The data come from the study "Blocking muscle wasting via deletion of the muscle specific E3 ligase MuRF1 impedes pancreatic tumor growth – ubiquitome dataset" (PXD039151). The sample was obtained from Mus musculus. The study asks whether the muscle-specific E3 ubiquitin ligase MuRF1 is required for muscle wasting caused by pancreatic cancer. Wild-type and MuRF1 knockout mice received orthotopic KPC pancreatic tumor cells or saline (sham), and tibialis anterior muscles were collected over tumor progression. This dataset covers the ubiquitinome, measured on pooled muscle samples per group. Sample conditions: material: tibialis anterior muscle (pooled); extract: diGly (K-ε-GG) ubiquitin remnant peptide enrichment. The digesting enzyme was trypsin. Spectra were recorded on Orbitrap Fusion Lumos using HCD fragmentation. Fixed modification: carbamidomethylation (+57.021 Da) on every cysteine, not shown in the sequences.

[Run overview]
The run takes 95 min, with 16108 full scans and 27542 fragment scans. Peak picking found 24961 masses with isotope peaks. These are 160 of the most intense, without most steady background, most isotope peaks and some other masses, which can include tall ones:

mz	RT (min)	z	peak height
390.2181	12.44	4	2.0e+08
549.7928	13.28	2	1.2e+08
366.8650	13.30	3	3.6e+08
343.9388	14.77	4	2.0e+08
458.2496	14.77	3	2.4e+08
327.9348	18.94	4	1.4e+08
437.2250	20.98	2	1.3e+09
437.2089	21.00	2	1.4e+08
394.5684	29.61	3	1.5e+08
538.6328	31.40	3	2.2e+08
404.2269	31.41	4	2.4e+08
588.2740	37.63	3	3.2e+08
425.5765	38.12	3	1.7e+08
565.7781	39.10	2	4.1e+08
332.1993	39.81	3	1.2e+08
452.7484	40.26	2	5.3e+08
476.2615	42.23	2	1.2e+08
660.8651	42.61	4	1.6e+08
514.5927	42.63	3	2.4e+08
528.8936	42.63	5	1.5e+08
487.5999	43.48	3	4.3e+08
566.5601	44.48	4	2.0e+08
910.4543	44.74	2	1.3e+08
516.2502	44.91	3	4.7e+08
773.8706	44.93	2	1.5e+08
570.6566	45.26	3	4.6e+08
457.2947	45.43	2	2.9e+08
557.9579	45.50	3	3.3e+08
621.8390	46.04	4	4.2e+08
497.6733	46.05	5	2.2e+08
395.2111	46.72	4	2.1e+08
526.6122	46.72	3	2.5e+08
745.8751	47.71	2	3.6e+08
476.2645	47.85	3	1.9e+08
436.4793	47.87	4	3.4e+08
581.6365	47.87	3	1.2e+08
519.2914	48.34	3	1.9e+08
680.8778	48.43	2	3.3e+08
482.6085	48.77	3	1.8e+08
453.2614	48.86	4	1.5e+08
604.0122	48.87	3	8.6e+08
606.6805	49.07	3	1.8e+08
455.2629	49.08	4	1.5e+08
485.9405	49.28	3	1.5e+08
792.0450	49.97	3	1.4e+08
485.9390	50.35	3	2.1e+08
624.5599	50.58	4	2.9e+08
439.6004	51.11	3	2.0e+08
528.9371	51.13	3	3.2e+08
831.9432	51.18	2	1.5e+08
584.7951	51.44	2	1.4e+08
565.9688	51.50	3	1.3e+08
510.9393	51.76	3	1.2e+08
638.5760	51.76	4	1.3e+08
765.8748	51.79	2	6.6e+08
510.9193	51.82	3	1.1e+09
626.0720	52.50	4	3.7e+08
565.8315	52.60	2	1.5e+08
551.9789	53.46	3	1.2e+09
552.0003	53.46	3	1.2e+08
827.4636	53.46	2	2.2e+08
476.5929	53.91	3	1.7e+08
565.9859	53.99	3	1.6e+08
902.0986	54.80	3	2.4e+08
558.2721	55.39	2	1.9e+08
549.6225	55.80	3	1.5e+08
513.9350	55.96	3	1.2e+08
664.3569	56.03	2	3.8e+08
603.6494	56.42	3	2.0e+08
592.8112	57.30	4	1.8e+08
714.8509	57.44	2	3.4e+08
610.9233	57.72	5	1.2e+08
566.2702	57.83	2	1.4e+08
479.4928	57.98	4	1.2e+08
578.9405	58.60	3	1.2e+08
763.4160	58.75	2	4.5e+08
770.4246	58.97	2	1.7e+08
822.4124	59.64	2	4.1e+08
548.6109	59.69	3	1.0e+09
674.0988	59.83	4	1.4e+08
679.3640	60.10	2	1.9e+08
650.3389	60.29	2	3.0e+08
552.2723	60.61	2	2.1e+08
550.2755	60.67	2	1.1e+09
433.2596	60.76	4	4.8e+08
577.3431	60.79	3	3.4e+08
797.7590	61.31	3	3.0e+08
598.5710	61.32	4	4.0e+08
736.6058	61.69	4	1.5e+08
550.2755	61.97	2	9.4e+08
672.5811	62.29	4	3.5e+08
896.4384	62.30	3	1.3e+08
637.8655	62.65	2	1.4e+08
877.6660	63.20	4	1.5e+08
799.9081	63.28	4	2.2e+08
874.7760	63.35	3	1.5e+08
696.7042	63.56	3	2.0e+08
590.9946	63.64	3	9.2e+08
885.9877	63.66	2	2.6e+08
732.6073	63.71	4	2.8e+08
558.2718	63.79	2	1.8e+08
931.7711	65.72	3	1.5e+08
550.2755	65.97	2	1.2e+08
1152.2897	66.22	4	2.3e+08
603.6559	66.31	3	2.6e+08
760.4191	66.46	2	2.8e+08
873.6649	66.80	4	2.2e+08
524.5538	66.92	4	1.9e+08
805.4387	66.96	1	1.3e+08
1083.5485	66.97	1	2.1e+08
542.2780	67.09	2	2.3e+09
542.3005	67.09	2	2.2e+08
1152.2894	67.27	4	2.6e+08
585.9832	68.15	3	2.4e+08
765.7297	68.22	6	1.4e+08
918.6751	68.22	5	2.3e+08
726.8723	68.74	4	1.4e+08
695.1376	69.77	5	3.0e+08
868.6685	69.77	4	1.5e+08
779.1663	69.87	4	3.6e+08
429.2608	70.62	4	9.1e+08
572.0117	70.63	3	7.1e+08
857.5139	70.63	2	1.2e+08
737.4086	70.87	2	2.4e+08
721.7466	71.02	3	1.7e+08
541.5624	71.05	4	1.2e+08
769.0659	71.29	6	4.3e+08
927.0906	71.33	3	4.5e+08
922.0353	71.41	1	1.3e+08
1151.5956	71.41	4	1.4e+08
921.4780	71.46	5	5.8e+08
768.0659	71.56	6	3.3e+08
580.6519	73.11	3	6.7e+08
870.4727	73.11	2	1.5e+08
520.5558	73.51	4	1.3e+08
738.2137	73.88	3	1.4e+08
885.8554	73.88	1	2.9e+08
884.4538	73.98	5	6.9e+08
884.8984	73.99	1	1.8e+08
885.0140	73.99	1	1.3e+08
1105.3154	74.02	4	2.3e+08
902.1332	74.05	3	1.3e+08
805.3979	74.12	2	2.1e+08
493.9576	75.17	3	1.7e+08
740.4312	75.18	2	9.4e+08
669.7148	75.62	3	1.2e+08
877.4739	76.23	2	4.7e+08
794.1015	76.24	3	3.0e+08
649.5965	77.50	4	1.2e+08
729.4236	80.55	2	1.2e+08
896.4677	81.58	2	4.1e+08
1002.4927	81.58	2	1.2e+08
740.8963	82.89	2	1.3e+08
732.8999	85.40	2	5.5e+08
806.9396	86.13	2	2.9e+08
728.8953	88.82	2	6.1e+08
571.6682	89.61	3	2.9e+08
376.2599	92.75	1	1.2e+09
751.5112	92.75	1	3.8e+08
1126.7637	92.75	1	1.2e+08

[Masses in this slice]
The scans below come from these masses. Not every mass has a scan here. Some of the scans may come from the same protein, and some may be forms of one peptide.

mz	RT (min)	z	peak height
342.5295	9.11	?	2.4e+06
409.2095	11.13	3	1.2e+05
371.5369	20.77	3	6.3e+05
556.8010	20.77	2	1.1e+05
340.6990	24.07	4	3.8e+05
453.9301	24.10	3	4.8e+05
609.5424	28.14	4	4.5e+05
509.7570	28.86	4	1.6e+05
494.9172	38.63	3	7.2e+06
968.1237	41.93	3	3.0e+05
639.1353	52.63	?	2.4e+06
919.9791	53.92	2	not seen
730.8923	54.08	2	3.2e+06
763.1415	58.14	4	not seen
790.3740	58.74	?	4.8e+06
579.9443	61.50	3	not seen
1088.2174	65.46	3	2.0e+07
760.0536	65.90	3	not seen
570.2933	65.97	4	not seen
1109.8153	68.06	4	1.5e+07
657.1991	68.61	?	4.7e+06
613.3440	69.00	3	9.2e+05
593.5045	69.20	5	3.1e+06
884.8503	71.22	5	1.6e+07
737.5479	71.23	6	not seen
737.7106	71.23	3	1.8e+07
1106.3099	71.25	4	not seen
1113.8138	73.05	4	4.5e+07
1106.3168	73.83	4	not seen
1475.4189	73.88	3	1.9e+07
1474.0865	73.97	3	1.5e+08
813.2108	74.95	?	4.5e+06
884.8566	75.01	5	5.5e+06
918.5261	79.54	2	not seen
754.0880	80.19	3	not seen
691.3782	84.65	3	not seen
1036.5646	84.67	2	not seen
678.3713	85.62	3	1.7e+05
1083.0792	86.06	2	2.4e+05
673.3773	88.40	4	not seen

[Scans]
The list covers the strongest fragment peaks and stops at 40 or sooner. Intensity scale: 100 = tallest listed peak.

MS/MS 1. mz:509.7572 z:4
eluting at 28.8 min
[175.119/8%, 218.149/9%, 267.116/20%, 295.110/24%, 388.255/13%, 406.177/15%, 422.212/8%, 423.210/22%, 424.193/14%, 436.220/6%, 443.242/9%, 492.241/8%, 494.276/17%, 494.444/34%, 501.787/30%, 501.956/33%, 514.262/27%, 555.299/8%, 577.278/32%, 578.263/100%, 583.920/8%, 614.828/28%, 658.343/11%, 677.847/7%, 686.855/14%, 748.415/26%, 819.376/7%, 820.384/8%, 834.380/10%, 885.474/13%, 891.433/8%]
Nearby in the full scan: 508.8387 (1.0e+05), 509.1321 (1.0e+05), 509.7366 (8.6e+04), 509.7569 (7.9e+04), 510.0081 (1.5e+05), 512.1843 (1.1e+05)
Top hit: GSKYNNGSTELHSSSVGLAK [0.90]
Annotated peaks: 218.149 is y2 +AK; 388.255 is y4 +GL; 748.415 is y8; 885.474 is y9 +H; 443.242 is y9^2; 614.828 is y12^2 +TEL; 658.343 is y13^2 +S; 686.855 is y14^2 +G; 436.220 is b4; 555.299 is y11-H2O^2; 677.847 is y14-H2O^2

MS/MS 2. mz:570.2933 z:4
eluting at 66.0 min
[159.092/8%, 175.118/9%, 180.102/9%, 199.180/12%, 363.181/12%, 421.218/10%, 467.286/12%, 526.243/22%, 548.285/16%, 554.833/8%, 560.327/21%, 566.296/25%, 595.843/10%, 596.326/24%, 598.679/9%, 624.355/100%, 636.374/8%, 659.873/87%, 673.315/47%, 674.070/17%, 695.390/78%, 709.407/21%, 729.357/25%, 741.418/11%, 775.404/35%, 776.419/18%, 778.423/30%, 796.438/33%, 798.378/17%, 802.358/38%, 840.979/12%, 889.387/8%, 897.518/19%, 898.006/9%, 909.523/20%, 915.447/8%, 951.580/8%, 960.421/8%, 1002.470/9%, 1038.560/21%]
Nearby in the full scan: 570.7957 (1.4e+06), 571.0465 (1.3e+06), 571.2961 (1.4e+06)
Top hit: VHESLYCAAGAWALALAYRR [0.90]
Annotated peaks: 175.118 is y1 +R; 467.286 is y8^2; 560.327 is y9^2 +W; 595.843 is y10^2 +A; 624.355 is y11^2 +G; 659.873 is y12^2 +A; 695.390 is y13^2 +A; 775.404 is y14^2 +C; 566.296 is b5; 729.357 is b6 +Y; 889.387 is b7 +C; 960.421 is b8 +A; 548.285 is b5-H2O; 159.092 is immonium W
Likely also present: RIYYLSLEFYMGR (3+), giving 363.181 is y3; 526.243 is y4; 673.315 is y5; 709.407 is b5; 796.438 is b6; 802.358 is y6; 909.523 is b7; 1002.470 is y8; 1038.560 is b8

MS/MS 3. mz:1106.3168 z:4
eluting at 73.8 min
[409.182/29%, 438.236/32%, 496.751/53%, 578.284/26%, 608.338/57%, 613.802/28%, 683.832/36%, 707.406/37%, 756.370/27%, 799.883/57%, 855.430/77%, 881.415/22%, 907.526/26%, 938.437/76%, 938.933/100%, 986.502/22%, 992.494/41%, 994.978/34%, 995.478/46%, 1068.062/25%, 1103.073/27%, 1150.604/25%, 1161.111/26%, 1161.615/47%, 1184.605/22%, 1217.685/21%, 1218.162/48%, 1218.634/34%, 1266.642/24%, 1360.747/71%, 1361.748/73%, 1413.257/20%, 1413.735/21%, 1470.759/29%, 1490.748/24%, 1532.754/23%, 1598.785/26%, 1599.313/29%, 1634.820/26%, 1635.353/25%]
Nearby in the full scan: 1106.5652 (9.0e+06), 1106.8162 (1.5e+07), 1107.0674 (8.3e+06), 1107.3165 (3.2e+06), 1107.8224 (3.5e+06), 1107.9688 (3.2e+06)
Top hit: AEAHFSLIHYAGTVDYNITGWLDKNKDPLNETVVGLYQK isolated at M+2 [0.55] / something unlisted [0.45]
Annotated peaks: 438.236 is y3 +YQK; 608.338 is y5 +GL; 707.406 is y6 +V; 907.526 is y8 +TV; 1150.604 is y10 +NE; 1360.747 is y12 +PL; 1184.605 is y31^3; 409.182 is b4; 756.370 is b7 +FSL; 1361.748 is y12 13C

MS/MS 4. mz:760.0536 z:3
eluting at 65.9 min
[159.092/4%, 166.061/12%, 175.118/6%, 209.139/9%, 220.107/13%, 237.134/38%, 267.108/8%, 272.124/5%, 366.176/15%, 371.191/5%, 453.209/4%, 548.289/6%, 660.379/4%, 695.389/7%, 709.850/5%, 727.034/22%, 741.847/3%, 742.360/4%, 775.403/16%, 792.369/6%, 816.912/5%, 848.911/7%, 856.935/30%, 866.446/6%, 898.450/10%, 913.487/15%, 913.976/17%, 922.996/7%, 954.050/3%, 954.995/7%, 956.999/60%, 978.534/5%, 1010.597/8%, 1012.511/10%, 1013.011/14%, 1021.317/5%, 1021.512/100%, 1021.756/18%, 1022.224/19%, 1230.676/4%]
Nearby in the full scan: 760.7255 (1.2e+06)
The same neutral mass as scan 2, at another charge and at about the same time. Shared peaks include that scan's y1, y13^2 and y14^2.
Top hit: VHESLYCAAGAWALALAYRR [0.90]
Annotated peaks: 175.118 is y1 +R; 695.389 is y13^2; 775.403 is y14^2 +C; 856.935 is y15^2 +Y; 956.999 is y17^2 +SL; 1021.512 is y18^2 +E; 727.034 is y19^3 +H; 237.134 is b2 +VH; 366.176 is b3 +E; 453.209 is b4 +S; 1230.676 is y11-NH3; 1012.511 is y18-H2O^2; 209.139 is a2; 267.108 is internal HE; 159.092 is immonium W; 1013.011 is y18-H2O^2 13C

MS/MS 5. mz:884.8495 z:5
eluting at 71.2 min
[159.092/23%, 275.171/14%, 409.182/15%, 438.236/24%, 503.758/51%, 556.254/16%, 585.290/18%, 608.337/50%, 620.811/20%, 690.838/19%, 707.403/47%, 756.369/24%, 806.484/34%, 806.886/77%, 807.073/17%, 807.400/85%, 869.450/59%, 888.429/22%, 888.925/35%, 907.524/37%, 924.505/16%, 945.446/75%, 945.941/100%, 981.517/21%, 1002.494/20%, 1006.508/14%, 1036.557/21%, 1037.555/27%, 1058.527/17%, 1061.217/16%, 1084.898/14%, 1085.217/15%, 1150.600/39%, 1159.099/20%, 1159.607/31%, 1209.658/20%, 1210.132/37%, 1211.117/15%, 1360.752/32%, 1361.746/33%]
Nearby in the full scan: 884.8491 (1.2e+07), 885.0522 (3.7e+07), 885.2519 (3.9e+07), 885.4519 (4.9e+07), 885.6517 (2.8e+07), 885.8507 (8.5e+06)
Top hit: AEAHFSLIHYAGTVDYNITGWLDKNKDPLNETVVGLYQK [0.99]
Annotated peaks: 275.171 is y2 +QK; 438.236 is y3 +Y; 608.337 is y5 +GL; 707.403 is y6 +V; 806.484 is y7 +V; 907.524 is y8 +T; 1036.557 is y9 +E; 1150.600 is y10 +N; 1360.752 is y12 +PL; 1037.555 is y18^2; 1159.099 is y20^2 +GW; 1209.658 is y21^2 +T; 409.182 is b4; 556.254 is b5 +F; 756.369 is b7 +SL; 869.450 is b8 +I; 1006.508 is b9 +H; 503.758 is b9^2; 585.290 is b10^2 +Y; 620.811 is b11^2 +A; 806.886 is b15^2; 888.429 is b16^2 +Y; 945.446 is b17^2 +N; 690.838 is b13-H2O^2; 159.092 is immonium W; 888.925 is b16^2 13C; 945.941 is b17^2 13C; 1159.607 is y20^2 13C; 1361.746 is y12 13C

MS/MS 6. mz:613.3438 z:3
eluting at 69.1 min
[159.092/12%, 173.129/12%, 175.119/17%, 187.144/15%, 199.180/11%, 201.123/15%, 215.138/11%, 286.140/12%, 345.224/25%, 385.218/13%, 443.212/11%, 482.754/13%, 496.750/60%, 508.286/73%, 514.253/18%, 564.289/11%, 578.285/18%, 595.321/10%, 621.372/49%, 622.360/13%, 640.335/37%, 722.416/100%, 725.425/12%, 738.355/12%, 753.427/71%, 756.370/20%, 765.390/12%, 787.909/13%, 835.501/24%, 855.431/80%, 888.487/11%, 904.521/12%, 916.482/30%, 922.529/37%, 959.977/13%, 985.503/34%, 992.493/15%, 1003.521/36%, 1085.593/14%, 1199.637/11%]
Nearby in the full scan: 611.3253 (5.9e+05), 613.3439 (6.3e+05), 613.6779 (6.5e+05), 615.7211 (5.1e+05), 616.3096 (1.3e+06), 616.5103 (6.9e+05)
Top hit: DLRPGTLYSLTLYGLR [0.99]
Annotated peaks: 175.119 is y1 +R; 345.224 is y3 +GL; 508.286 is y4 +Y; 621.372 is y5 +L; 722.416 is y6 +T; 835.501 is y7 +L; 922.529 is y8 +S; 1085.593 is y9 +Y; 385.218 is b3 +DLR; 640.335 is b6 +PGT; 753.427 is b7 +L; 916.482 is b8 +Y; 1003.521 is b9 +S; 904.521 is y8-H2O; 985.503 is b9-H2O; 1199.637 is b11-H2O; 201.123 is a2; 725.425 is a7; 888.487 is a8; 187.144 is internal TL-CO; 215.138 is internal TL

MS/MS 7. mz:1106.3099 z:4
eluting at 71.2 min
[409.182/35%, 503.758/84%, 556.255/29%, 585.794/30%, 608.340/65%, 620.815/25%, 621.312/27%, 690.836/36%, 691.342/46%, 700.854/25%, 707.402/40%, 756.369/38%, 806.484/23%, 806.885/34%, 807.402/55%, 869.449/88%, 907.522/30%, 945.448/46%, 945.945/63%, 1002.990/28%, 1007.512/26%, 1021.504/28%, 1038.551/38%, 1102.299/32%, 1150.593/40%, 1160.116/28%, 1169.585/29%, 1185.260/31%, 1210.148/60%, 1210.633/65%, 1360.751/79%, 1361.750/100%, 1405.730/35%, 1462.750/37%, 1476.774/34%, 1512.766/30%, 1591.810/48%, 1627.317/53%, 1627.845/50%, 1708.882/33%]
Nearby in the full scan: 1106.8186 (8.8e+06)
Top hit: AEAHFSLIHYAGTVDYNITGWLDKN[Deamidated]KDPLNETVVGLYQK isolated at M+1 [0.60] / AEAHFSLIHYAGTVDYN[Deamidated]ITGWLDKNKDPLNETVVGLYQK isolated at M+1 [0.10] / AEAHFSLIHYAGTVDYNITGWLDKNKDPLN[Deamidated]ETVVGLYQK isolated at M+1 [0.10] / AEAHFSLIHYAGTVDYNITGWLDKNKDPLNETVVGLYQK isolated at M+2 [0.05]
Annotated peaks for the first candidate: 608.340 is y5; 707.402 is y6 +V; 806.484 is y7 +V; 907.522 is y8 +T; 1150.593 is y10 +NE; 1360.751 is y12 +PL; 1210.148 is y21^2; 1462.750 is y25^2; 409.182 is b4; 556.255 is b5 +F; 756.369 is b7 +SL; 869.449 is b8 +I; 503.758 is b9^2 +H; 1169.585 is b10 +Y; 620.815 is b11^2 +A; 806.885 is b15^2; 945.448 is b17^2 +YN; 690.836 is b13-H2O^2; 1627.317 is b29-H2O^2; 621.312 is b11^2 13C; 691.342 is b13-H2O^2 13C; 945.945 is b17^2 13C; 1361.750 is y12 13C

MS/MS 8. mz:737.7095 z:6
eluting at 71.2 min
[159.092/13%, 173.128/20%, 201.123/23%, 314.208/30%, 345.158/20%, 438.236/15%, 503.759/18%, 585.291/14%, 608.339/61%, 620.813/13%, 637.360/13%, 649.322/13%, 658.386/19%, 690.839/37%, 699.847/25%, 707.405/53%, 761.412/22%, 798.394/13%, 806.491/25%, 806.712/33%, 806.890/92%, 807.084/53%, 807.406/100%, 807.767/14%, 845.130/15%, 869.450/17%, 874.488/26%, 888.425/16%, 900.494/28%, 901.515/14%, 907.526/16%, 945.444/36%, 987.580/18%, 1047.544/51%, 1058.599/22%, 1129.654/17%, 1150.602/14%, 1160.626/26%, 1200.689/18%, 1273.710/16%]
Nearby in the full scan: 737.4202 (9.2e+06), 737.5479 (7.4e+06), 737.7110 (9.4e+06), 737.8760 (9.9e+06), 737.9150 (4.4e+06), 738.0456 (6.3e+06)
Top hit: AEAHFSLIHYAGTVDYNITGWLDKNKDPLNETVVGLYQK isolated at M+1 [0.70] / AEAHFSLIHYAGTVDYNITGWLDKN[Deamidated]KDPLNETVVGLYQK [0.15] / something unlisted [0.15]
Annotated peaks for the first candidate: 438.236 is y3 +YQK; 608.339 is y5 +GL; 707.405 is y6 +V; 806.491 is y7 +V; 907.526 is y8 +T; 1150.602 is y10 +NE; 869.450 is b8; 503.759 is b9^2 +H; 585.291 is b10^2 +Y; 620.813 is b11^2 +A; 649.322 is b12^2 +G; 699.847 is b13^2 +T; 806.890 is b15^2 +VD; 888.425 is b16^2 +Y; 945.444 is b17^2 +N; 690.839 is b13-H2O^2; 173.128 is internal SL-CO; 201.123 is internal SL; 314.208 is internal SLI; 345.158 is internal TGW; 159.092 is immonium W

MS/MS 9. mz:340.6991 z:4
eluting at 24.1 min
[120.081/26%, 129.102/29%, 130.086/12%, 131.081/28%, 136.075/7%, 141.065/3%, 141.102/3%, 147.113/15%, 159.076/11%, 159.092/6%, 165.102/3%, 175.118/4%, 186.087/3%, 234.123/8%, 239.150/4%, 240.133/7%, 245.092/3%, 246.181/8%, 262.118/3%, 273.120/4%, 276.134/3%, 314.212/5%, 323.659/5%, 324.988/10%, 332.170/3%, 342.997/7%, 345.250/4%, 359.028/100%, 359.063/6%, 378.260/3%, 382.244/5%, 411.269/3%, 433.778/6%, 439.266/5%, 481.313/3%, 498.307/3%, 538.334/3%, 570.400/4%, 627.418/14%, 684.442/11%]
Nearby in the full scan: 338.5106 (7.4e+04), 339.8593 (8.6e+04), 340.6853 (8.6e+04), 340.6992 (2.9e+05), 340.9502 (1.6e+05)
Top hit: SANFQKPK[GG]VVK [0.85] / SANFQK[GG]PKVVK [0.15]
Annotated peaks for the first candidate: 147.113 is y1 +K; 246.181 is y2 +V; 345.250 is y3 +V; 684.442 is y5 +PK[GG]; 159.076 is b2 +SA; 273.120 is b3 +N; 129.102 is y1-H2O; 130.086 is y1-NH3; 141.065 is b2-H2O; 131.081 is a2; 439.266 is internal PK[GG]V; 538.334 is internal PK[GG]VV; 120.081 is immonium F

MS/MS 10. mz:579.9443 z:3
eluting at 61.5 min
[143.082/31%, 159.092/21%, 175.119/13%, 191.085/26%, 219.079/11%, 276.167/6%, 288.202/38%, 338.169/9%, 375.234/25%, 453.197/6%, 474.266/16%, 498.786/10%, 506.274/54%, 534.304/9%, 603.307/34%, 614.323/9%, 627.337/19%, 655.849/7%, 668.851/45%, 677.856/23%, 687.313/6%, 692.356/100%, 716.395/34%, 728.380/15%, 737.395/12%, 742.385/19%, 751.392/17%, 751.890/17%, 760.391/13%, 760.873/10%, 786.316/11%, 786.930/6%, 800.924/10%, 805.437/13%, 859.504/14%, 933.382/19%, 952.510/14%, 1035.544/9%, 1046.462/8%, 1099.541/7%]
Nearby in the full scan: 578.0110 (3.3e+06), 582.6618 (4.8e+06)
Top hit: SMYEKM[Oxidation]FLWMVTR [0.90]
Annotated peaks: 175.119 is y1 +R; 276.167 is y2 +T; 375.234 is y3 +V; 506.274 is y4 +M; 692.356 is y5 +W; 805.437 is y6 +L; 952.510 is y7 +F; 1099.541 is y8 +M[Oxidation]; 614.323 is y9^2 +K; 219.079 is b2 +SM; 786.316 is b6; 933.382 is b7 +F; 1046.462 is b8 +L; 338.169 is y5-NH3^2; 1035.544 is y8-CH4SO; 191.085 is a2; 159.092 is immonium W

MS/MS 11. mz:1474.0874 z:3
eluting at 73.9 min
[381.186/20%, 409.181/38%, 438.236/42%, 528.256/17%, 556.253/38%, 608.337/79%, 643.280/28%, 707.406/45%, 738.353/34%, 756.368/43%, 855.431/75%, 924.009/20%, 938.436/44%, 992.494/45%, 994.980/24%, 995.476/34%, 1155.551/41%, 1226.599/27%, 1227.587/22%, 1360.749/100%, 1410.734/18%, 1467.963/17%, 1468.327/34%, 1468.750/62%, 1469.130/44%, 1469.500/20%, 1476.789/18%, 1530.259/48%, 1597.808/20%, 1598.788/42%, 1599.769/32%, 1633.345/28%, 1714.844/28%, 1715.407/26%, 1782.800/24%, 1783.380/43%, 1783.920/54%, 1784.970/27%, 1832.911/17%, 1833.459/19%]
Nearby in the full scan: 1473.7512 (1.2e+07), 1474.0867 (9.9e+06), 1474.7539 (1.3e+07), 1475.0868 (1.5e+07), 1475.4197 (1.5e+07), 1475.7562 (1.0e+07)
The same neutral mass as scan 5, in a different charge state, but 3 min later. The peaks in common include that scan's b4, b5, b7, y3, y5, y6 and y12.
Top hit: AEAHFSLIHYAGTVDYNITGWLDKNKDPLNETVVGLYQK [0.60] / something unlisted [0.40]
Annotated peaks: 438.236 is y3 +YQK; 608.337 is y5 +GL; 707.406 is y6 +V; 1360.749 is y12; 1832.911 is y32^2; 409.181 is b4; 556.253 is b5 +F; 643.280 is b6 +S; 756.368 is b7 +L; 738.353 is b7-H2O; 381.186 is a4; 528.256 is a5

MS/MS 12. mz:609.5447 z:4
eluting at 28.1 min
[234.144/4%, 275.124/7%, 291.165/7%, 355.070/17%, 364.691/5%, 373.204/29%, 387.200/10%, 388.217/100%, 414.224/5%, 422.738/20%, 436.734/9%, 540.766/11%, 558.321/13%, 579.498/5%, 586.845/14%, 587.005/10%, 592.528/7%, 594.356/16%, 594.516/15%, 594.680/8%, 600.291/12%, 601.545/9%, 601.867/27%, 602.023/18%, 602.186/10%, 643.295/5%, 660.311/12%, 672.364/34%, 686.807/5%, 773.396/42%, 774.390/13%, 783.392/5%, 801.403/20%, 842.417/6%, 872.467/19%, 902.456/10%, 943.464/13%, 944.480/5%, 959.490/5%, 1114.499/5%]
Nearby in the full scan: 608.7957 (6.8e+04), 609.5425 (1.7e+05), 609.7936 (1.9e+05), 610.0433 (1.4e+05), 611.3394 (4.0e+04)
Top hit: KK[GG]ECLVSSSGNDNTENGLPGSK [0.80] / K[GG]KECLVSSSGNDNTENGLPGSK [0.20]
Annotated peaks for the first candidate: 234.144 is y2 +SK; 291.165 is y3 +G; 388.217 is y4 +P; 558.321 is y6 +GL; 672.364 is y7 +N; 801.403 is y8 +E; 902.456 is y9 +T; 660.311 is b4; 773.396 is b5 +L; 387.200 is b5^2; 872.467 is b6 +V; 436.734 is b6^2; 959.490 is b7 +S; 783.392 is y8-H2O; 1114.499 is y11-NH3

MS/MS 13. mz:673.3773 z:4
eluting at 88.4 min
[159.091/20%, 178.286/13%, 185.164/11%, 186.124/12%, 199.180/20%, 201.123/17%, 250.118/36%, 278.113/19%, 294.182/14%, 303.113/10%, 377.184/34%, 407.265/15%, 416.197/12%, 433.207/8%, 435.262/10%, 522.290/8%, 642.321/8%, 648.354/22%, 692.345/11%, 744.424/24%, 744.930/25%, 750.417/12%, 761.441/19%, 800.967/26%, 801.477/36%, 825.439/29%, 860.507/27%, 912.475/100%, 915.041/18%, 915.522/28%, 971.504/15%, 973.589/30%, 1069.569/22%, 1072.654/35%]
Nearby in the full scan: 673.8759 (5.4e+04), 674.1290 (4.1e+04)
Top hit: unassigned

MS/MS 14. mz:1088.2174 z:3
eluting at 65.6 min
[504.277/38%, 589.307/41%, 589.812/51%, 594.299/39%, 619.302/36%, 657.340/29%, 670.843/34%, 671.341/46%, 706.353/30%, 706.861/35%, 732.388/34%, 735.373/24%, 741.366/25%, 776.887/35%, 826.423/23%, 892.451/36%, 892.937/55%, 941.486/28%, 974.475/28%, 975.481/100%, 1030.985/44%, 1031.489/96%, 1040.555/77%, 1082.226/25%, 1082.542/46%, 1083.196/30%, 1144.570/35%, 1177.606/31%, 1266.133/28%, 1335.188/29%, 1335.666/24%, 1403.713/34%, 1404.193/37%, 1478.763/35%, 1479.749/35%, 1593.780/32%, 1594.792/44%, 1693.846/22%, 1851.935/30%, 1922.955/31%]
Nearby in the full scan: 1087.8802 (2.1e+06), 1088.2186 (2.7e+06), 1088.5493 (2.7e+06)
Top hit: GKAEAHFSLIHYAGTVDYNITGWLDKNK[GG] [0.30] / GKAEAHFSLIHYAGTVDYNITGWLDK[GG]NK [0.25] / something unlisted [0.45]
Annotated peaks for the first candidate: 1335.188 is y22^2; 1403.713 is y23^2 +H; 594.299 is b6; 741.366 is b7 +F; 941.486 is b9 +SL; 1594.792 is y27-NH3^2; 1082.226 is p-H2O^3; 1082.542 is p-NH3^3

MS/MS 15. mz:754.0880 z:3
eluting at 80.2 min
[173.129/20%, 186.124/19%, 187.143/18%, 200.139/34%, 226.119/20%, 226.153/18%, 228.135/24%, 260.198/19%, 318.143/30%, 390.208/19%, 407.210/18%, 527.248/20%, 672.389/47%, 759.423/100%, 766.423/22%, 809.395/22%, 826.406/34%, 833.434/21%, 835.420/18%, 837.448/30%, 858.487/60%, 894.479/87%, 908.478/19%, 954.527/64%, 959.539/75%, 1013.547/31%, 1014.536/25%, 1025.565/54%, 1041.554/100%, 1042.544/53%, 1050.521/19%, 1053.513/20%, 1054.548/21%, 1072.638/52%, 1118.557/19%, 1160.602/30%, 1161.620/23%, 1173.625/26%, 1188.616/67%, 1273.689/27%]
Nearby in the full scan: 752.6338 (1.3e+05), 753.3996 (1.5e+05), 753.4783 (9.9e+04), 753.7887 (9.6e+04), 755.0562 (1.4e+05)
Top hit: ARVYYIAGFFLTVSPESVLK [0.99]
Annotated peaks: 260.198 is y2 +LK; 672.389 is y6; 759.423 is y7 +S; 858.487 is y8 +V; 959.539 is y9 +T; 1072.638 is y10 +L; 766.423 is b6; 837.448 is b7 +A; 894.479 is b8 +G; 1041.554 is b9 +F; 1188.616 is b10 +F; 1013.547 is a9

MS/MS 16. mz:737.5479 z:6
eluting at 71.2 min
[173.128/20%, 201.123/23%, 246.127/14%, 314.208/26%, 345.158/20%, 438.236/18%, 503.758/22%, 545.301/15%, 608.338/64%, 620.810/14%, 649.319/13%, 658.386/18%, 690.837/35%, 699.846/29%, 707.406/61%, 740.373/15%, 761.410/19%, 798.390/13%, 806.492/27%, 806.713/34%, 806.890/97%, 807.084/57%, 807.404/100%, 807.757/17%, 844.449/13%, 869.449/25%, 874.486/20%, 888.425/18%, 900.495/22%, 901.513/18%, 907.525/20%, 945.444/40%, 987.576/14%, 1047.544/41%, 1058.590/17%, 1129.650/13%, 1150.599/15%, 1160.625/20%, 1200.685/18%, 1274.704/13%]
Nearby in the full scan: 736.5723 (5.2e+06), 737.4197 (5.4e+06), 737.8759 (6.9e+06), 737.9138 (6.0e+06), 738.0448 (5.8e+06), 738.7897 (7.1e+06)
Same neutral mass as scan 5, in a different charge state and at about the same time. Recurring here: scan 5's b15^2, b16^2, b17^2, y3, y5, y6, y8 and y10.
Top hit: AEAHFSLIHYAGTVDYNITGWLDKNKDPLNETVVGLYQK [0.90]
Annotated peaks: 438.236 is y3 +YQK; 608.338 is y5 +GL; 707.406 is y6 +V; 907.525 is y8 +TV; 1150.599 is y10 +NE; 844.449 is y22^3; 869.449 is b8; 503.758 is b9^2 +H; 620.810 is b11^2 +YA; 649.319 is b12^2 +G; 699.846 is b13^2 +T; 806.890 is b15^2 +VD; 888.425 is b16^2 +Y; 945.444 is b17^2 +N; 690.837 is b13-H2O^2; 740.373 is b14-H2O^2; 345.158 is internal TGW
Likely also present: TVLIM[Oxidation]ELINNVAK (2+), giving 201.123 is b2; 314.208 is b3; 545.301 is y5; 658.386 is y6; 1047.544 is y9

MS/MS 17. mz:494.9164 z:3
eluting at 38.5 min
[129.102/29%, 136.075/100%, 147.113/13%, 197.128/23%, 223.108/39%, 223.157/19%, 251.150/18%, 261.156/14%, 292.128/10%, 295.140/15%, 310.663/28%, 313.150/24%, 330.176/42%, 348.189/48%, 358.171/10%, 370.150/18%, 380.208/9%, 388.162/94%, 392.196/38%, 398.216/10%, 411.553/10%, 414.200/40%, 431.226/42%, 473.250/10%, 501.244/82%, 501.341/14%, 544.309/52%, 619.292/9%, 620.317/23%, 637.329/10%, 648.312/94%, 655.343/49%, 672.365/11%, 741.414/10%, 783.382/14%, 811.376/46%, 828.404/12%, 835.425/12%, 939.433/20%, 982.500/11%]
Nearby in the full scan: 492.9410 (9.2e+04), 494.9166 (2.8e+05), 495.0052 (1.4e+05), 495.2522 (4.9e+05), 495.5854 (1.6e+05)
Top hit: SYHIFYQITS[Dehydrated]NK [0.75] / SYHIFYQIT[Dehydrated]SNK [0.10]
Annotated peaks for the first candidate: 147.113 is y1 +K; 261.156 is y2 +N; 330.176 is y3 +S[Dehydrated]; 431.226 is y4 +T; 544.309 is y5 +I; 672.365 is y6 +Q; 835.425 is y7 +Y; 982.500 is y8 +F; 411.553 is y10^3 +HI; 388.162 is b3 +SYH; 501.244 is b4 +I; 648.312 is b5 +F; 811.376 is b6 +Y; 939.433 is b7 +Q; 129.102 is y1-H2O; 313.150 is y3-NH3; 414.200 is y4-NH3; 655.343 is y6-NH3; 370.150 is b3-H2O; 223.108 is a2; 473.250 is a4; 620.317 is a5; 783.382 is a6; 223.157 is internal HI-CO; 251.150 is internal HI; 292.128 is internal YQ; 398.216 is internal HIF; 136.075 is immonium Y

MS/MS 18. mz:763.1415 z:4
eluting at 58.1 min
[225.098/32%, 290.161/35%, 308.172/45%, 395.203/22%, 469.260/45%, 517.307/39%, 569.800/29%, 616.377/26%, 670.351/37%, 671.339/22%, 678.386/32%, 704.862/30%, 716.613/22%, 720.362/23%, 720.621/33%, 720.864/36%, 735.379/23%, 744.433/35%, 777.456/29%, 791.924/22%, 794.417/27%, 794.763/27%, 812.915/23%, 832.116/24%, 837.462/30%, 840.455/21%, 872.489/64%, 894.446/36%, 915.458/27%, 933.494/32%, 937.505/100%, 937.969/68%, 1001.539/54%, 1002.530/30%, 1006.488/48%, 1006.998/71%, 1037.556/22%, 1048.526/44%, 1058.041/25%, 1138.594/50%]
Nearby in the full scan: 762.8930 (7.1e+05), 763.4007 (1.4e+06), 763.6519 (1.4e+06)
Top hit: GIHSLAVVLM[Oxidation]HSYTWAQHEQQVGTLAR isolated at M+1 [0.98]
Annotated peaks: 517.307 is y5; 616.377 is y6 +V; 744.433 is y7 +Q; 872.489 is y8 +Q; 1001.539 is y9 +E; 1138.594 is y10 +H; 569.800 is y10^2; 812.915 is y14^2; 894.446 is y15^2 +Y; 937.969 is y16^2 +S; 1006.488 is y17^2 +H; 671.339 is y17^3; 720.362 is y25^4; 308.172 is b3 +GIH; 395.203 is b4 +S; 290.161 is b6^2 +LA; 678.386 is b7 +V; 777.456 is b8 +V; 225.098 is internal HS; 1006.998 is y17^2 13C

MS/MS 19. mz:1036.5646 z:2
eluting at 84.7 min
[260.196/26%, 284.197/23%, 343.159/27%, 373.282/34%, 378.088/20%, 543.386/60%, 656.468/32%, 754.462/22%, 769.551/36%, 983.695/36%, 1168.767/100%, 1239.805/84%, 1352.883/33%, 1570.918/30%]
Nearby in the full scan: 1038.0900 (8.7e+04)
Top hit: LNDCGCLAGQTILLGILLK [0.99]
Annotated peaks: 260.196 is y2 +LK; 373.282 is y3 +L; 543.386 is y5 +GI; 656.468 is y6 +L; 769.551 is y7 +L; 983.695 is y9 +TI; 1168.767 is y11 +GQ; 1239.805 is y12 +A; 1352.883 is y13 +L; 343.159 is b3 +LND; 284.197 is internal LLG; 378.088 is internal CGC

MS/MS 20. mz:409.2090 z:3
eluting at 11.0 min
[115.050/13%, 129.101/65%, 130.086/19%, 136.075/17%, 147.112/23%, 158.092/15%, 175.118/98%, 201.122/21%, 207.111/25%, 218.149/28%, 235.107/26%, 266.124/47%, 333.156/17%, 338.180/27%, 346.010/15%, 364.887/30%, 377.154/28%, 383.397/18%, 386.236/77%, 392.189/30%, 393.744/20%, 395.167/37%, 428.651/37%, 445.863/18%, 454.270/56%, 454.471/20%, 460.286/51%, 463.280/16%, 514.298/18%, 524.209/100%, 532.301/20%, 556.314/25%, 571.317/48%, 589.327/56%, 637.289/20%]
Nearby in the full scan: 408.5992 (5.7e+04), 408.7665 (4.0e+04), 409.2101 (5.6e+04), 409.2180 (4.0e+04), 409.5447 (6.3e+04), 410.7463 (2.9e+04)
Top hit: HQEELEK[GG]AK [0.98]
Annotated peaks: 147.112 is y1 +K; 218.149 is y2 +A; 460.286 is y3 +K[GG]; 589.327 is y4 +E; 266.124 is b2 +HQ; 395.167 is b3 +E; 524.209 is b4 +E; 637.289 is b5 +L; 129.101 is y1-H2O; 130.086 is y1-NH3; 201.122 is y2-NH3; 571.317 is y4-H2O; 377.154 is b3-H2O

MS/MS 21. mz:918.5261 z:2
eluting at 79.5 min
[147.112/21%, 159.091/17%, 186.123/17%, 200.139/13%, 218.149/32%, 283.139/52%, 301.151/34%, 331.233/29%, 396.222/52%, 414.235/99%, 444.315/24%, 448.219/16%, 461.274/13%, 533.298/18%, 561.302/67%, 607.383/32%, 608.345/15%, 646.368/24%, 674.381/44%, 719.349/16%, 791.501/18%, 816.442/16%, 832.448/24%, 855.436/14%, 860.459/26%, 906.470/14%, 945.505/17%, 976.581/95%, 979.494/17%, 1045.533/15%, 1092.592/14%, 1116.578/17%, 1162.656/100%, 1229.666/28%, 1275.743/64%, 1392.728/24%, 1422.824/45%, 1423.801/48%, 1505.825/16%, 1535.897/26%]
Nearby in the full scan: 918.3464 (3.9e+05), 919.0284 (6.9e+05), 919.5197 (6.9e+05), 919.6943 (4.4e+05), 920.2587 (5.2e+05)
Top hit: DGKLFLWGQALYIIAK [0.99]
Annotated peaks: 147.112 is y1 +K; 218.149 is y2 +A; 331.233 is y3 +I; 444.315 is y4 +I; 607.383 is y5 +Y; 791.501 is y7 +AL; 976.581 is y9 +GQ; 1162.656 is y10 +W; 1275.743 is y11 +L; 1422.824 is y12 +F; 1535.897 is y13 +L; 301.151 is b3 +DGK; 414.235 is b4 +L; 561.302 is b5 +F; 674.381 is b6 +L; 860.459 is b7 +W; 1045.533 is b9 +GQ; 1116.578 is b10 +A; 1229.666 is b11 +L; 1392.728 is b12 +Y; 1505.825 is b13 +I; 200.139 is y2-H2O; 283.139 is b3-H2O; 396.222 is b4-H2O; 186.123 is internal GK; 461.274 is internal ALYI; 159.091 is immonium W

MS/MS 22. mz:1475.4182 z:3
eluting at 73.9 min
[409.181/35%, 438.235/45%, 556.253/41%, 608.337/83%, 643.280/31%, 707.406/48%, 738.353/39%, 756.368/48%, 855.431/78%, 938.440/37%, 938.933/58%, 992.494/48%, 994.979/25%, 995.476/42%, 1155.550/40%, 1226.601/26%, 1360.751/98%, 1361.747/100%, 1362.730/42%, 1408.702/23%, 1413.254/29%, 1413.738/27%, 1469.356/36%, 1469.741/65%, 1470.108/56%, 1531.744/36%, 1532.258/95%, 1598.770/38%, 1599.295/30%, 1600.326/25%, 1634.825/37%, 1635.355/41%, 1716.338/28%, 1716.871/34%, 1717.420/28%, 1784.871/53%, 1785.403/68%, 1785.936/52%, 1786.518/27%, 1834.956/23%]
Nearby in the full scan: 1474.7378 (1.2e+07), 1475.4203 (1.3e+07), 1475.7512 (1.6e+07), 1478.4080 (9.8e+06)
Top hit: AEAHFSLIHYAGTVDYNITGW[Trp->Kynurenin]LDKNKDPLNETVVGLYQK [0.25] / something unlisted [0.75]
Annotated peaks: 438.235 is y3 +YQK; 608.337 is y5 +GL; 707.406 is y6 +V; 1360.751 is y12; 1834.956 is y32^2; 409.181 is b4; 556.253 is b5 +F; 643.280 is b6 +S; 756.368 is b7 +L; 738.353 is b7-H2O; 1469.741 is p-NH3^3; 1361.747 is y12 13C

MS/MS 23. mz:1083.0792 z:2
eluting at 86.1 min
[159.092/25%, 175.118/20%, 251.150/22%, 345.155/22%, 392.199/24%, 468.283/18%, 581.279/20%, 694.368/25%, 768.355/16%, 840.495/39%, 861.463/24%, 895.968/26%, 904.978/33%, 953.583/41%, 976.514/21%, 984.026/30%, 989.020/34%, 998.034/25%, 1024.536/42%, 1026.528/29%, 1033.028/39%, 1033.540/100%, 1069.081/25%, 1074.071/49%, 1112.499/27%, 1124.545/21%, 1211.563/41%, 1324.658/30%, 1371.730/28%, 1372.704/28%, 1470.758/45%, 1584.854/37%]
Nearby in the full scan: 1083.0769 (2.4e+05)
Top hit: none found

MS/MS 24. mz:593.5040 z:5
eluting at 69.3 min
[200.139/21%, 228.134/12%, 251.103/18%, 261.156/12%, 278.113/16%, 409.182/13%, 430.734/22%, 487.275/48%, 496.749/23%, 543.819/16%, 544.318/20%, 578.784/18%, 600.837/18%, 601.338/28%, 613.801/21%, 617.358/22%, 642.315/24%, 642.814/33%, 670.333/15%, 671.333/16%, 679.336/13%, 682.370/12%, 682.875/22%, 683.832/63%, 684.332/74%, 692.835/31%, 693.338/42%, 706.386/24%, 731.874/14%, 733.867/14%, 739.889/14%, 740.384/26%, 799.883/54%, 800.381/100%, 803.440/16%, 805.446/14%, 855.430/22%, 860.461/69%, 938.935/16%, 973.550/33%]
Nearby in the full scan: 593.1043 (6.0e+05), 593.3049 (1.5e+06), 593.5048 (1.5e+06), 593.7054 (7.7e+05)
Top hit: AEAHFSLIHYAGTVDYNITGWLDKNK [0.60] / something unlisted [0.40]
Annotated peaks: 261.156 is y2 +NK; 617.358 is y5 +LDK; 803.440 is y6 +W; 860.461 is y7 +G; 430.734 is y7^2; 733.867 is y12^2; 409.182 is b4

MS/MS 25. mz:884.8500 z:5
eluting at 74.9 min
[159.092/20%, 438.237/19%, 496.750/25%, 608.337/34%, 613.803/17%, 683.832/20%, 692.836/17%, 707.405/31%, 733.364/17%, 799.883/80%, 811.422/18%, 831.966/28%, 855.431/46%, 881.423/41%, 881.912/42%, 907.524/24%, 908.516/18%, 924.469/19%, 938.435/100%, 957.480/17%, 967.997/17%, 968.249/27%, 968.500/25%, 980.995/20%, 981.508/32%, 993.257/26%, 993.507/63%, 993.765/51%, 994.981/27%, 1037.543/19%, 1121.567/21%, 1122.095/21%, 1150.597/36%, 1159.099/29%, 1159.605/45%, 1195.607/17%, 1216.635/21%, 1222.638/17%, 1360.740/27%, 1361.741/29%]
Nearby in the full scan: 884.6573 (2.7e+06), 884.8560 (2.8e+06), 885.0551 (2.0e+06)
The same precursor as scan 5, but 4 min later. The peaks in common include that scan's y3, y5, y6, y8, y10, y12, y18^2 and y20^2.
Top hit: AEAHFSLIHYAGTVDYNITGWLDKNKDPLNETVVGLYQK [0.60] / something unlisted [0.40]
Annotated peaks: 438.237 is y3 +YQK; 608.337 is y5 +GL; 707.405 is y6 +V; 907.524 is y8 +TV; 1150.597 is y10 +NE; 1360.740 is y12 +PL; 1037.543 is y18^2; 1159.099 is y20^2 +GW; 1122.095 is y19-NH3^2; 159.092 is immonium W; 1159.605 is y20^2 13C; 1361.741 is y12 13C

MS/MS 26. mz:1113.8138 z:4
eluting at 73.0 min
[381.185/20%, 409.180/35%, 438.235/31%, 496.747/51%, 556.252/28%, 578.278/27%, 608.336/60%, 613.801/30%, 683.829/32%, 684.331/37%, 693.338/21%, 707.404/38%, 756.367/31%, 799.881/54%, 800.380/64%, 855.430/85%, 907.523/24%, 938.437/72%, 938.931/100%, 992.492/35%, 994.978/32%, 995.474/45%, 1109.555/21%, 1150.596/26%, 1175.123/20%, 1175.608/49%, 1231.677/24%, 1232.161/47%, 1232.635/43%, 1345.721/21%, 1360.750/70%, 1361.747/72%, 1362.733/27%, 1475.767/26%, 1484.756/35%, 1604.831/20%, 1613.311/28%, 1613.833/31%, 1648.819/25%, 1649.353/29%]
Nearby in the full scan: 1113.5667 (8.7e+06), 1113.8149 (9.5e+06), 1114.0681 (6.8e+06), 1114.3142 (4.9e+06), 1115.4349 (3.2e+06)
Top hit: AEAHFSLIHYAGTVDYNITGW[Dioxidation]LDKNKDPLNETVVGLYQK [0.30] / something unlisted [0.70]
Annotated peaks: 438.235 is y3 +YQK; 608.336 is y5 +GL; 707.404 is y6 +V; 907.523 is y8 +TV; 1150.596 is y10 +NE; 1360.750 is y12 +PL; 1475.767 is y13 +D; 1175.123 is y20^2; 409.180 is b4; 556.252 is b5 +F; 756.367 is b7 +SL; 381.185 is a4; 1109.555 is p-NH3^4; 1361.747 is y12 13C

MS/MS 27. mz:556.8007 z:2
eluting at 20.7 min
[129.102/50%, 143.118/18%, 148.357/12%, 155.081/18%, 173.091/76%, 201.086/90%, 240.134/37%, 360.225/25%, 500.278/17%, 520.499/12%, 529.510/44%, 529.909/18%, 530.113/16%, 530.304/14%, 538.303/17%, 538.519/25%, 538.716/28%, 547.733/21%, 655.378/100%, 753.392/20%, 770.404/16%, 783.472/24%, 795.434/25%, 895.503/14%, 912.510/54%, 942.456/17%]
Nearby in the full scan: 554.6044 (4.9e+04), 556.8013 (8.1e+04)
Top hit: AEEKPPTK[GG]V [0.99]
Annotated peaks: 360.225 is y2 +K[GG]V; 655.378 is y5 +PPT; 783.472 is y6 +K; 912.510 is y7 +E; 201.086 is b2 +AE; 753.392 is b7; 895.503 is y7-NH3; 173.091 is a2

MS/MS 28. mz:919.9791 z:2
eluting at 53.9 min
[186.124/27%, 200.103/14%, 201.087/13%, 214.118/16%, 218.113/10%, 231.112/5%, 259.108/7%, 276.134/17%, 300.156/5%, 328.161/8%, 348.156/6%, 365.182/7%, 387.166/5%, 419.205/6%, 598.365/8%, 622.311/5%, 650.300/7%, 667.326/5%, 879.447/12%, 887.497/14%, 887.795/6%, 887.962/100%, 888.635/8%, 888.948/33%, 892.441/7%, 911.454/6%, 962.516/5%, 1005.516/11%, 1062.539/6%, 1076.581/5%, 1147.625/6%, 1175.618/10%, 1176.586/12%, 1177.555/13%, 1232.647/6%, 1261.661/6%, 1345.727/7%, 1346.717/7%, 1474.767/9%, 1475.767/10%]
Top hit: NVNAGGHK[GG]LGLGLEFQA [0.99]
Annotated peaks: 218.113 is y2 +QA; 365.182 is y3 +F; 214.118 is b2 +NV; 328.161 is b3 +N; 650.300 is b7; 892.441 is b8 +K[GG]; 1005.516 is b9 +L; 1062.539 is b10 +G; 1175.618 is b11 +L; 1232.647 is b12 +G; 1345.727 is b13 +L; 1474.767 is b14 +E; 200.103 is y2-H2O; 201.087 is y2-NH3; 348.156 is y3-NH3; 186.124 is a2; 1147.625 is a11; 911.454 is p-NH3^2; 300.156 is internal GLE; 1475.767 is b14 13C

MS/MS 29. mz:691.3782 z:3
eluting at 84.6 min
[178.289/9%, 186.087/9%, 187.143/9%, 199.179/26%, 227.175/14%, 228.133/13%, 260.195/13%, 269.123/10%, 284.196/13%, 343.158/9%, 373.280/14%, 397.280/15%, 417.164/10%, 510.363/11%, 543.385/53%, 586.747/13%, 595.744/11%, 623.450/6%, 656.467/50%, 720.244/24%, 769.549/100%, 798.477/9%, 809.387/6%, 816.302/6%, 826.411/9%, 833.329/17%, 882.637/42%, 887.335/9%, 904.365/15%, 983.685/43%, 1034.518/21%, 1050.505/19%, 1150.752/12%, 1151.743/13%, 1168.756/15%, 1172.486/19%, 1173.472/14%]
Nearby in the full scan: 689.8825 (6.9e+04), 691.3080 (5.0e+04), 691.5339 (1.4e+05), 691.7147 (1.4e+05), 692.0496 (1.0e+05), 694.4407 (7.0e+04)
Same neutral mass as scan 19, at another charge and at about the same time. Shared peaks include that scan's b3, y2, y3, y5, y6, y7, y9 and y11.
Top hit: LNDCGCLAGQTILLGILLK [0.99]
Annotated peaks: 260.195 is y2 +LK; 373.280 is y3 +L; 187.143 is y3^2; 543.385 is y5 +GI; 656.467 is y6 +L; 769.549 is y7 +L; 882.637 is y8 +I; 983.685 is y9 +T; 1168.756 is y11 +GQ; 228.133 is b2 +LN; 343.158 is b3 +D; 720.244 is b6 +CGC; 833.329 is b7 +L; 904.365 is b8 +A; 1150.752 is y11-H2O; 1151.743 is y11-NH3; 816.302 is b7-NH3; 887.335 is b8-NH3; 1172.486 is b11-H2O; 1173.472 is b11-NH3; 186.087 is internal GQ; 199.179 is internal IL-CO; 227.175 is internal IL; 284.196 is internal LLG; 397.280 is internal ILLG

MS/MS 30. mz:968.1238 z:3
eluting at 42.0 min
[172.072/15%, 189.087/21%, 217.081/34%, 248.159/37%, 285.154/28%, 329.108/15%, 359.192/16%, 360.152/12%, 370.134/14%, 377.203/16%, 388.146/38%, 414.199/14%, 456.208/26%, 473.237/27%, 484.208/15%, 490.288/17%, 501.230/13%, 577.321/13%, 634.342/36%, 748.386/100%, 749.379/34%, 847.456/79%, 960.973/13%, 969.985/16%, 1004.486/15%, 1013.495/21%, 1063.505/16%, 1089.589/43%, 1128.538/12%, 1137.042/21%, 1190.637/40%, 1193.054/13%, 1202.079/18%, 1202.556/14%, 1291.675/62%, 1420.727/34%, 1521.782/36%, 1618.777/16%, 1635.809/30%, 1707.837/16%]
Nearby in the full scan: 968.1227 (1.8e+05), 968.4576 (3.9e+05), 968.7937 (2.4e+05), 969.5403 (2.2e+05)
Top hit: SENGLEFTSSGSANTETTK[GG]VNGSLETK [0.99]
Annotated peaks: 248.159 is y2 +TK; 377.203 is y3 +E; 490.288 is y4 +L; 577.321 is y5 +S; 634.342 is y6 +G; 748.386 is y7 +N; 847.456 is y8 +V; 1089.589 is y9 +K[GG]; 1190.637 is y10 +T; 1291.675 is y11 +T; 1420.727 is y12 +E; 1521.782 is y13 +T; 1635.809 is y14 +N; 1063.505 is y20^2; 1137.042 is y21^2 +F; 217.081 is b2 +SE; 388.146 is b4 +NG; 501.230 is b5 +L; 359.192 is y3-H2O; 1618.777 is y14-NH3; 960.973 is y18-NH3^2; 1004.486 is y19-NH3^2; 1128.538 is y21-NH3^2; 1193.054 is y22-NH3^2; 370.134 is b4-H2O; 484.208 is b5-NH3; 189.087 is a2; 360.152 is a4; 473.237 is a5; 172.072 is internal NG; 285.154 is internal NGL; 414.199 is internal ENGL

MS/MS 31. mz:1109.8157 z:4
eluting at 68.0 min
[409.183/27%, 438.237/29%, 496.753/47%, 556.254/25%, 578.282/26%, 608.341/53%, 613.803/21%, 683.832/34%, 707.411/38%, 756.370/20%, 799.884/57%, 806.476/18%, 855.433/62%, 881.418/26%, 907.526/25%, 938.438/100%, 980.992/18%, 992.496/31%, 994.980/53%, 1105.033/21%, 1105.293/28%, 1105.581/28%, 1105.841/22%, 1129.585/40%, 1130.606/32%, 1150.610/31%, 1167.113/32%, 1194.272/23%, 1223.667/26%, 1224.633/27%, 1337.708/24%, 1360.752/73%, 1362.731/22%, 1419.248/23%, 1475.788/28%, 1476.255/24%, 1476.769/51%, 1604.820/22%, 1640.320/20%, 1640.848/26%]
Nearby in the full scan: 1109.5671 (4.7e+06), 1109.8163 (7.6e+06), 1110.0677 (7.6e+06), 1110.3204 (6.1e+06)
Top hit: AEAHFSLIHYAGTVDYNITGW[Oxidation]LDKNKDPLNETVVGLYQK [0.30] / something unlisted [0.70]
Annotated peaks: 438.237 is y3 +YQK; 608.341 is y5 +GL; 707.411 is y6 +V; 806.476 is y7 +V; 907.526 is y8 +T; 1150.610 is y10 +NE; 1360.752 is y12 +PL; 1475.788 is y13 +D; 1167.113 is y20^2; 409.183 is b4; 556.254 is b5 +F; 756.370 is b7 +SL

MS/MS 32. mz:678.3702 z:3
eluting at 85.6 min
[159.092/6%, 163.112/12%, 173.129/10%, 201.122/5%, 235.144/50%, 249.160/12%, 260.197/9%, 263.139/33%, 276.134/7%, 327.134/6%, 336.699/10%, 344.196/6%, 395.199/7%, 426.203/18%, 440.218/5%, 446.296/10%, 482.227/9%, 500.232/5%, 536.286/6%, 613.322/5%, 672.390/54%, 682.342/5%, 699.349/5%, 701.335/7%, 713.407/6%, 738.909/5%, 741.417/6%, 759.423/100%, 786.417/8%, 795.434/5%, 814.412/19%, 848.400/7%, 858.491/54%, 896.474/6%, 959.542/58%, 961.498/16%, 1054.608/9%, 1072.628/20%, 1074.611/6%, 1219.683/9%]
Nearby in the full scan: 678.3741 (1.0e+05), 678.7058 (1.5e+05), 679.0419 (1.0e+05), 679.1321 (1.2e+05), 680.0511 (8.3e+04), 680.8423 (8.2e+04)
Relative to scan 15, this peptide measures about 227.15 Da lighter. Recurring here: that scan's y2, y6, y7, y8, y9 and y10. Shifted by that mass: that scan's b9 to 814.412 (b7 here).
Top hit: VYYIAGFFLTVSPESVLK [0.99]
Annotated peaks: 260.197 is y2 +LK; 446.296 is y4 +SV; 672.390 is y6 +PE; 336.699 is y6^2; 759.423 is y7 +S; 858.491 is y8 +V; 959.542 is y9 +T; 1072.628 is y10 +L; 1219.683 is y11 +F; 263.139 is b2 +VY; 426.203 is b3 +Y; 814.412 is b7; 741.417 is y7-H2O; 1054.608 is y10-H2O; 738.909 is y14-H2O^2; 235.144 is a2; 786.417 is a7; 173.129 is internal TV-CO; 201.122 is internal TV; 276.134 is internal AGF; 327.134 is internal YY; 440.218 is internal YYI

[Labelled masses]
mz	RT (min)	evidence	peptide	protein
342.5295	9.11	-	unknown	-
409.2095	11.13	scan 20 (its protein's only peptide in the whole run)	HQEELEK[GG]AK	Scn4a (rests on one peptide)
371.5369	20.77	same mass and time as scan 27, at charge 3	AEEKPPTK[GG]V	Scn4b
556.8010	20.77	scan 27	AEEKPPTK[GG]V	Scn4b
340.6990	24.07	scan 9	SANFQKPK[GG]VVK (site uncertain)	Myh2
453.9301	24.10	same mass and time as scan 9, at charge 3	SANFQKPK[GG]VVK (site uncertain)	Myh2
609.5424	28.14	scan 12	KK[GG]ECLVSSSGNDNTENGLPGSK (site uncertain)	Scn4b
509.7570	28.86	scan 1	GSKYNNGSTELHSSSVGLAK	Phkb
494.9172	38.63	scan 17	SYHIFYQITS[Dehydrated]NK (site uncertain)	Myh2 (or a close relative)
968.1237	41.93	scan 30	SENGLEFTSSGSANTETTK[GG]VNGSLETK	Vdac1
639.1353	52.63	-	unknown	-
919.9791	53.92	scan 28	NVNAGGHK[GG]LGLGLEFQA	Vdac1
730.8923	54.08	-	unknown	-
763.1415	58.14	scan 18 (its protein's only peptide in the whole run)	GIHSLAVVLM[Oxidation]HSYTWAQHEQQVGTLAR isolated at M+1	Oplah (rests on one peptide)
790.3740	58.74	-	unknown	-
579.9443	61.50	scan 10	SMYEKM[Oxidation]FLWMVTR	Myh4
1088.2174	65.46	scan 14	GKAEAHFSLIHYAGTVDYNITGWLDKNK[GG] (only a guess)	Myh2, if the peptide is right
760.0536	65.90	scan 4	VHESLYCAAGAWALALAYRR	Phkb
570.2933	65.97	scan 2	VHESLYCAAGAWALALAYRR	Phkb
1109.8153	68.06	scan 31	AEAHFSLIHYAGTVDYNITGW[Oxidation]LDKNKDPLNETVVGLYQK (only a guess)	Myh2, if the peptide is right
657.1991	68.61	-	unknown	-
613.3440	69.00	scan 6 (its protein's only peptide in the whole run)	DLRPGTLYSLTLYGLR	Tnxb (rests on one peptide)
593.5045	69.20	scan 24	AEAHFSLIHYAGTVDYNITGWLDKNK (uncertain)	Myh2, if the peptide is right
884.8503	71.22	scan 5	AEAHFSLIHYAGTVDYNITGWLDKNKDPLNETVVGLYQK	Myh2
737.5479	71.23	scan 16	AEAHFSLIHYAGTVDYNITGWLDKNKDPLNETVVGLYQK	Myh2
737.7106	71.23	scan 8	AEAHFSLIHYAGTVDYNITGWLDKNKDPLNETVVGLYQK isolated at M+1 (uncertain)	Myh2
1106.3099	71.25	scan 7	AEAHFSLIHYAGTVDYNITGWLDKN[Deamidated]KDPLNETVVGLYQK isolated at M+1 (uncertain)	Myh2
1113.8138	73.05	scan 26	AEAHFSLIHYAGTVDYNITGW[Dioxidation]LDKNKDPLNETVVGLYQK (only a guess)	Myh2, if the peptide is right
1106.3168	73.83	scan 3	AEAHFSLIHYAGTVDYNITGWLDKNKDPLNETVVGLYQK isolated at M+2 (uncertain)	Myh2, if the peptide is right
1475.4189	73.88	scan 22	AEAHFSLIHYAGTVDYNITGW[Trp->Kynurenin]LDKNKDPLNETVVGLYQK (only a guess)	Myh2, if the peptide is right
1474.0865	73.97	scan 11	AEAHFSLIHYAGTVDYNITGWLDKNKDPLNETVVGLYQK (uncertain)	Myh2, if the peptide is right
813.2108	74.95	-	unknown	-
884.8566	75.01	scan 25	AEAHFSLIHYAGTVDYNITGWLDKNKDPLNETVVGLYQK (uncertain)	Myh2, if the peptide is right
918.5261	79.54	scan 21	DGKLFLWGQALYIIAK	Phkb
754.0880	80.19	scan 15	ARVYYIAGFFLTVSPESVLK	Adk
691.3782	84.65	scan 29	LNDCGCLAGQTILLGILLK	Phkb
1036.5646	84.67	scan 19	LNDCGCLAGQTILLGILLK	Phkb
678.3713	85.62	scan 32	VYYIAGFFLTVSPESVLK	Adk
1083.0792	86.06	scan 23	unknown	-
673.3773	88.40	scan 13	unknown	-

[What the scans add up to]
- Scans 1, 2, 4, 19, 21 and 29: 4 peptides of Phosphorylase b kinase regulatory subunit beta (Phkb, Q7TSH2). These scans cover residues 76-95, 216-235, 429-444 and 723-741 of its 1085 residues.
- Scans 5, 7, 8, 9, 16 and 17: 3 peptides of Myosin-2 (Myh2, G3UW82). These scans cover residues 285-296, 563-573 and 576-614 of its 1942 residues. 1 of the peptides could also come from a close relative. Scans 3, 11, 14, 22, 24, 25, 26 and 31 may belong here too.
- Scans 12 and 27: 2 peptides of Sodium channel regulatory subunit beta-4 (Scn4b, Q7M729). These scans cover residues 198-228 of its 228 residues.
- Scans 15 and 32: 2 peptides of Adenosine kinase (Adk, P55264). These scans cover residues 178-197 of its 361 residues.
- Scans 28 and 30: 2 peptides of Non-selective voltage-gated ion channel VDAC1 (Vdac1, Q60932). These scans cover residues 48-74 and 280-296 of its 296 residues.